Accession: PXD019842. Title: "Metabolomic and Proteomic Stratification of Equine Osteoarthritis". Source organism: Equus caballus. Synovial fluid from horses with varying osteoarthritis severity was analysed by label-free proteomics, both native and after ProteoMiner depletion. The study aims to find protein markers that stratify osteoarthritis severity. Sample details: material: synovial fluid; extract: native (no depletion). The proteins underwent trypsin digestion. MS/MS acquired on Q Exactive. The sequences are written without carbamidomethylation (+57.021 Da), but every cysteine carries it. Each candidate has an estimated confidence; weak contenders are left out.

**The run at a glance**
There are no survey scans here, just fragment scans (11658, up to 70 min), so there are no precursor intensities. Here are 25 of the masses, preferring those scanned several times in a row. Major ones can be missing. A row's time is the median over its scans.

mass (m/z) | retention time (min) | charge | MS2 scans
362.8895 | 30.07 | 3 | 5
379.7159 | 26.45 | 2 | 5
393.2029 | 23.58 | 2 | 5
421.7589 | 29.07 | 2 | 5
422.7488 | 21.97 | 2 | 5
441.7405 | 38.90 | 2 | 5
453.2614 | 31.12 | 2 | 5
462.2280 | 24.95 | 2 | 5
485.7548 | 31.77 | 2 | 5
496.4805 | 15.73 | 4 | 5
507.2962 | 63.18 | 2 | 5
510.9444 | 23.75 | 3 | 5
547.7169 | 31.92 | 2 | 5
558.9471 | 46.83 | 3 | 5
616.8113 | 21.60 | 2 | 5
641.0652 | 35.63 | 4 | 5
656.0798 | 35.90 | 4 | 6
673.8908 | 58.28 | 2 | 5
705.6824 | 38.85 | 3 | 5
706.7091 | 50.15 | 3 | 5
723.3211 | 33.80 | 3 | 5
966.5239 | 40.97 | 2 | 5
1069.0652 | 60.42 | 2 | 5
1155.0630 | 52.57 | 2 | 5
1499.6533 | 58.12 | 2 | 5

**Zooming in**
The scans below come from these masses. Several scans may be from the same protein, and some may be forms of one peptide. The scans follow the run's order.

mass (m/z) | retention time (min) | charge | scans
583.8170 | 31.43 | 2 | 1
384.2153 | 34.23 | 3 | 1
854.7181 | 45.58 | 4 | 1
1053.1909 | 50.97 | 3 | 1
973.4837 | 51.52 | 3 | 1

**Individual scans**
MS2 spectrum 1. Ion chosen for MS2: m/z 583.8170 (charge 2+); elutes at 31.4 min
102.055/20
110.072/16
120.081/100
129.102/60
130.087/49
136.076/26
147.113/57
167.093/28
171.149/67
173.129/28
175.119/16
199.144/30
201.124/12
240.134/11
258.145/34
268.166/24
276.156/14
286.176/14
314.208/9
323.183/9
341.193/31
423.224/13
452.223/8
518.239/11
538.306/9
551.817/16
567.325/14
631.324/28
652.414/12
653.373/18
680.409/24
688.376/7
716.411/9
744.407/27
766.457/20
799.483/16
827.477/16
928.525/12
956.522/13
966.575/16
Marked peaks: y_1 (147.113), y_2 (276.156), y_3 (423.224), b_4 (518.239), b_5 (631.324), b_6 (744.407), y_1-H2O (129.102), y_1-NH3 (130.087), y_2-H2O (258.145), b_5-CH4SO (567.325), b_6-CH4SO (680.409), b_7-CH4SO (827.477), b_8-CH4SO (956.522), a_6 (716.411), precursor-CH4SO++ (551.817), E immonium (102.055), F immonium (120.081)
ID: M[Oxidation]RDVILFEK 99%
Source protein: Plasminogen (PLG, A0A9L0SQ87)

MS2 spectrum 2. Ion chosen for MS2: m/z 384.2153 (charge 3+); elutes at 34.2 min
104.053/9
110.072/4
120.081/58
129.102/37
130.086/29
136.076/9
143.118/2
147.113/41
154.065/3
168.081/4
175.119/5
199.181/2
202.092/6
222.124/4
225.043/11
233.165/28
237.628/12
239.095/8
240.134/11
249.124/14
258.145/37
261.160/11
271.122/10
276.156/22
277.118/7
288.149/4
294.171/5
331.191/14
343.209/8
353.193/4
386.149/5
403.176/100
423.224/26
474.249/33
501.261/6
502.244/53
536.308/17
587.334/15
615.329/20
Against scan 1, this peptide measures about 16.00 Da lighter. The peaks in common include scan 1's y_1, y_2 and y_3. Shifted by that mass: scan 1's b_4 to 502.244, b_5 to 615.329.
Marked peaks: y_1 (147.113), y_2 (276.156), y_3 (423.224), y_4 (536.308), b_2 (288.149), b_3 (403.176), b_3++ (202.092), b_4 (502.244), b_5 (615.329), y_1-H2O (129.102), y_1-NH3 (130.086), y_2-H2O (258.145), b_2-NH3 (271.122), b_3-NH3 (386.149), a_4 (474.249), a_5 (587.334), int. LF-CO (233.165), int. FE-CO (249.124), int. LF (261.160), int. FE (277.118), M immonium (104.053), F immonium (120.081)
ID: MRDVILFEK 99%
Source protein: Plasminogen (PLG, A0A9L0SQ87)

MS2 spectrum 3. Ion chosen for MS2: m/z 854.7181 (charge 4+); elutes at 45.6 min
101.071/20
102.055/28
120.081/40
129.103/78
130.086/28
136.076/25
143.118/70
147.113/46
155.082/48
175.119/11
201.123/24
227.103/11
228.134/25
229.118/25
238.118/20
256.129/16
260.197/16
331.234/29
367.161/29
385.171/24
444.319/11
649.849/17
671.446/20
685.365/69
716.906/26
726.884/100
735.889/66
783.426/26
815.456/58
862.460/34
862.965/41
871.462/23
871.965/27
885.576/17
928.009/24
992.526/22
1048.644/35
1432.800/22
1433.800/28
Marked peaks: y_1 (147.113), y_2 (260.197), y_3 (331.234), y_4 (444.319), y_6 (671.446), y_8 (885.576), y_9 (1048.644), y_13 (1432.800), y_13++ (716.906), b_2 (229.118), b_7 (815.456), b_12++ (649.849), b_13++ (685.365), b_14++ (735.889), b_17++ (871.462), b_18++ (928.009), b_19++ (992.526), y_1-H2O (129.103), y_1-NH3 (130.086), b_14-H2O++ (726.884), b_15-H2O++ (783.426), b_17-H2O++ (862.460), a_1 (102.055), a_2 (201.123), int. PG (155.082), int. EP (227.103), int. QV (228.134), int. PGT-H2O (238.118), int. PGT (256.129), int. EPGT (385.171), Q immonium (101.071), Y immonium (136.076), b_17-H2O++ M+1 (862.965), b_17++ M+1 (871.965), y_13 M+1 (1433.800)
ID: EVVPRPHPGVTEATITGLEPGTEYTIQVIAIK 90%
Source protein: Fibronectin (FN1, Q28377)

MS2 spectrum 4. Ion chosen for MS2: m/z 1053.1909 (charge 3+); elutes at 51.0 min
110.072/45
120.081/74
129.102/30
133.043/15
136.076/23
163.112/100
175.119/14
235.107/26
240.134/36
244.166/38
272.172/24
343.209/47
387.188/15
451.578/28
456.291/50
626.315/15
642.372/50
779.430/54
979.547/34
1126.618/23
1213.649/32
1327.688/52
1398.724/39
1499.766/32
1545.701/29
Marked peaks: y_1 (175.119), y_2 (272.172), y_3 (343.209), y_4 (456.291), y_5 (642.372), y_6 (779.430), y_8 (979.547), y_9 (1126.618), y_10 (1213.649), y_11 (1327.688), y_12 (1398.724), y_13 (1499.766), b_2 (240.134), b_6 (626.315), b_15 (1545.701), int. FS (235.107), int. TGLD (387.188), H immonium (110.072), F immonium (120.081)
ID: [Gln->pyro-Glu]-QKTGLDSPTGIDFSDITANSFTVHWIAPR 99%
Source protein: Fibronectin (FN1, Q28377)

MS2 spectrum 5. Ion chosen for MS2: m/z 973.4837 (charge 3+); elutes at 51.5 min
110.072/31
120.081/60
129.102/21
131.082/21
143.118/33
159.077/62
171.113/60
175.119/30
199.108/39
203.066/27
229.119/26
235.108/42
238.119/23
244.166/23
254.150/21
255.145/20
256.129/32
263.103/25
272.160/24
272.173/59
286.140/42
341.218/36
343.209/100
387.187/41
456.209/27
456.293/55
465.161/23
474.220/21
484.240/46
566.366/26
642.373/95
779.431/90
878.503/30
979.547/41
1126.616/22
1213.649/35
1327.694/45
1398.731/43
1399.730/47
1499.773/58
Relative to scan 4, this peptide measures about 239.12 Da lighter. The peaks in common include scan 4's y_5, y_6, y_8, y_9, y_10, y_11, y_12 and y_13. Shifted by that mass: scan 4's b_6 to 387.187 (b_4 here).
Marked peaks: y_1 (175.119), y_2 (272.173), y_3 (343.209), y_4 (456.293), y_5 (642.373), y_6 (779.431), y_7 (878.503), y_8 (979.547), y_9 (1126.616), y_10 (1213.649), y_11 (1327.694), y_12 (1398.731), y_13 (1499.773), b_2 (159.077), b_3 (272.160), b_4 (387.187), b_5 (474.220), y_2-NH3 (255.145), b_3-H2O (254.150), b_5-H2O (456.209), a_2 (131.082), a_3 (244.166), int. GL-CO (143.118), int. GL (171.113), int. PT (199.108), int. DS (203.066), int. LD (229.119), int. FS (235.108), int. PTG-H2O (238.119), int. PTG (256.129), int. DF (263.103), int. GLD (286.140), int. DFSD (465.161), int. PTGID (484.240), H immonium (110.072), F immonium (120.081), y_12 M+1 (1399.730)
ID: TGLDSPTGIDFSDITANSFTVHWIAPR 99%
Source protein: Fibronectin (FN1, Q28377)

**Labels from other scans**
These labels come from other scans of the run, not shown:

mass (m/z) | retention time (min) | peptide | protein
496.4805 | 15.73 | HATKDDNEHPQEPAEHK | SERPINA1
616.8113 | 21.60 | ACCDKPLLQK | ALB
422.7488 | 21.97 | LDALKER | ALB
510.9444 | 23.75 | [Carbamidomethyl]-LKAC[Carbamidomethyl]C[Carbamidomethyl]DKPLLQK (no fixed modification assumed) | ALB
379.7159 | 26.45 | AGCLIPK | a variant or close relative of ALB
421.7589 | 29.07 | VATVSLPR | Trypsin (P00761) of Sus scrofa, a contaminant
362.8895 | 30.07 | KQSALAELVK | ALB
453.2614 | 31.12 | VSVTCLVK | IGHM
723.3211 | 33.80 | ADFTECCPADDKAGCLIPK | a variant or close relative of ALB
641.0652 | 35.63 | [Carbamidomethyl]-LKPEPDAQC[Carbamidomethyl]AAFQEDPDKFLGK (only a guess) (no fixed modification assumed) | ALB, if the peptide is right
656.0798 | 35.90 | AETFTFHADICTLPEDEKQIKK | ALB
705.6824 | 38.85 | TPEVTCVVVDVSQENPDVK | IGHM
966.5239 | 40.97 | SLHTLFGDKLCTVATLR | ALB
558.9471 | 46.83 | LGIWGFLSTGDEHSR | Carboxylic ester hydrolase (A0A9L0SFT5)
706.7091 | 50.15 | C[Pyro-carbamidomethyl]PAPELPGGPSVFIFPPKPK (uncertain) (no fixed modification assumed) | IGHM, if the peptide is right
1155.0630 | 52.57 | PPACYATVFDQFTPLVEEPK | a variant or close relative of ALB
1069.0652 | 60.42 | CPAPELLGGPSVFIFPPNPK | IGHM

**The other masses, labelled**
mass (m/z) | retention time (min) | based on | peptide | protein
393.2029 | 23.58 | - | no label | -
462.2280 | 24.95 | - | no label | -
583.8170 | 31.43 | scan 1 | M[Oxidation]RDVILFEK | PLG
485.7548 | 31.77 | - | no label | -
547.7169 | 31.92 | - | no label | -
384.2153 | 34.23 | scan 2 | MRDVILFEK | PLG
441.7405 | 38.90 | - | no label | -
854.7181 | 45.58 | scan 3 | EVVPRPHPGVTEATITGLEPGTEYTIQVIAIK | FN1
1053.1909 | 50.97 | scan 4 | [Gln->pyro-Glu]-QKTGLDSPTGIDFSDITANSFTVHWIAPR | FN1
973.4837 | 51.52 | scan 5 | TGLDSPTGIDFSDITANSFTVHWIAPR | FN1
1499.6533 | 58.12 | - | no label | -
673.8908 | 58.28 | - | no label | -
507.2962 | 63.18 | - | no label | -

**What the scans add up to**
- Scans 3, 4 and 5: 3 peptides of Fibronectin (FN1, Q28377). These scans cover residues 1445-1473 and 2037-2068 of its 2477 residues.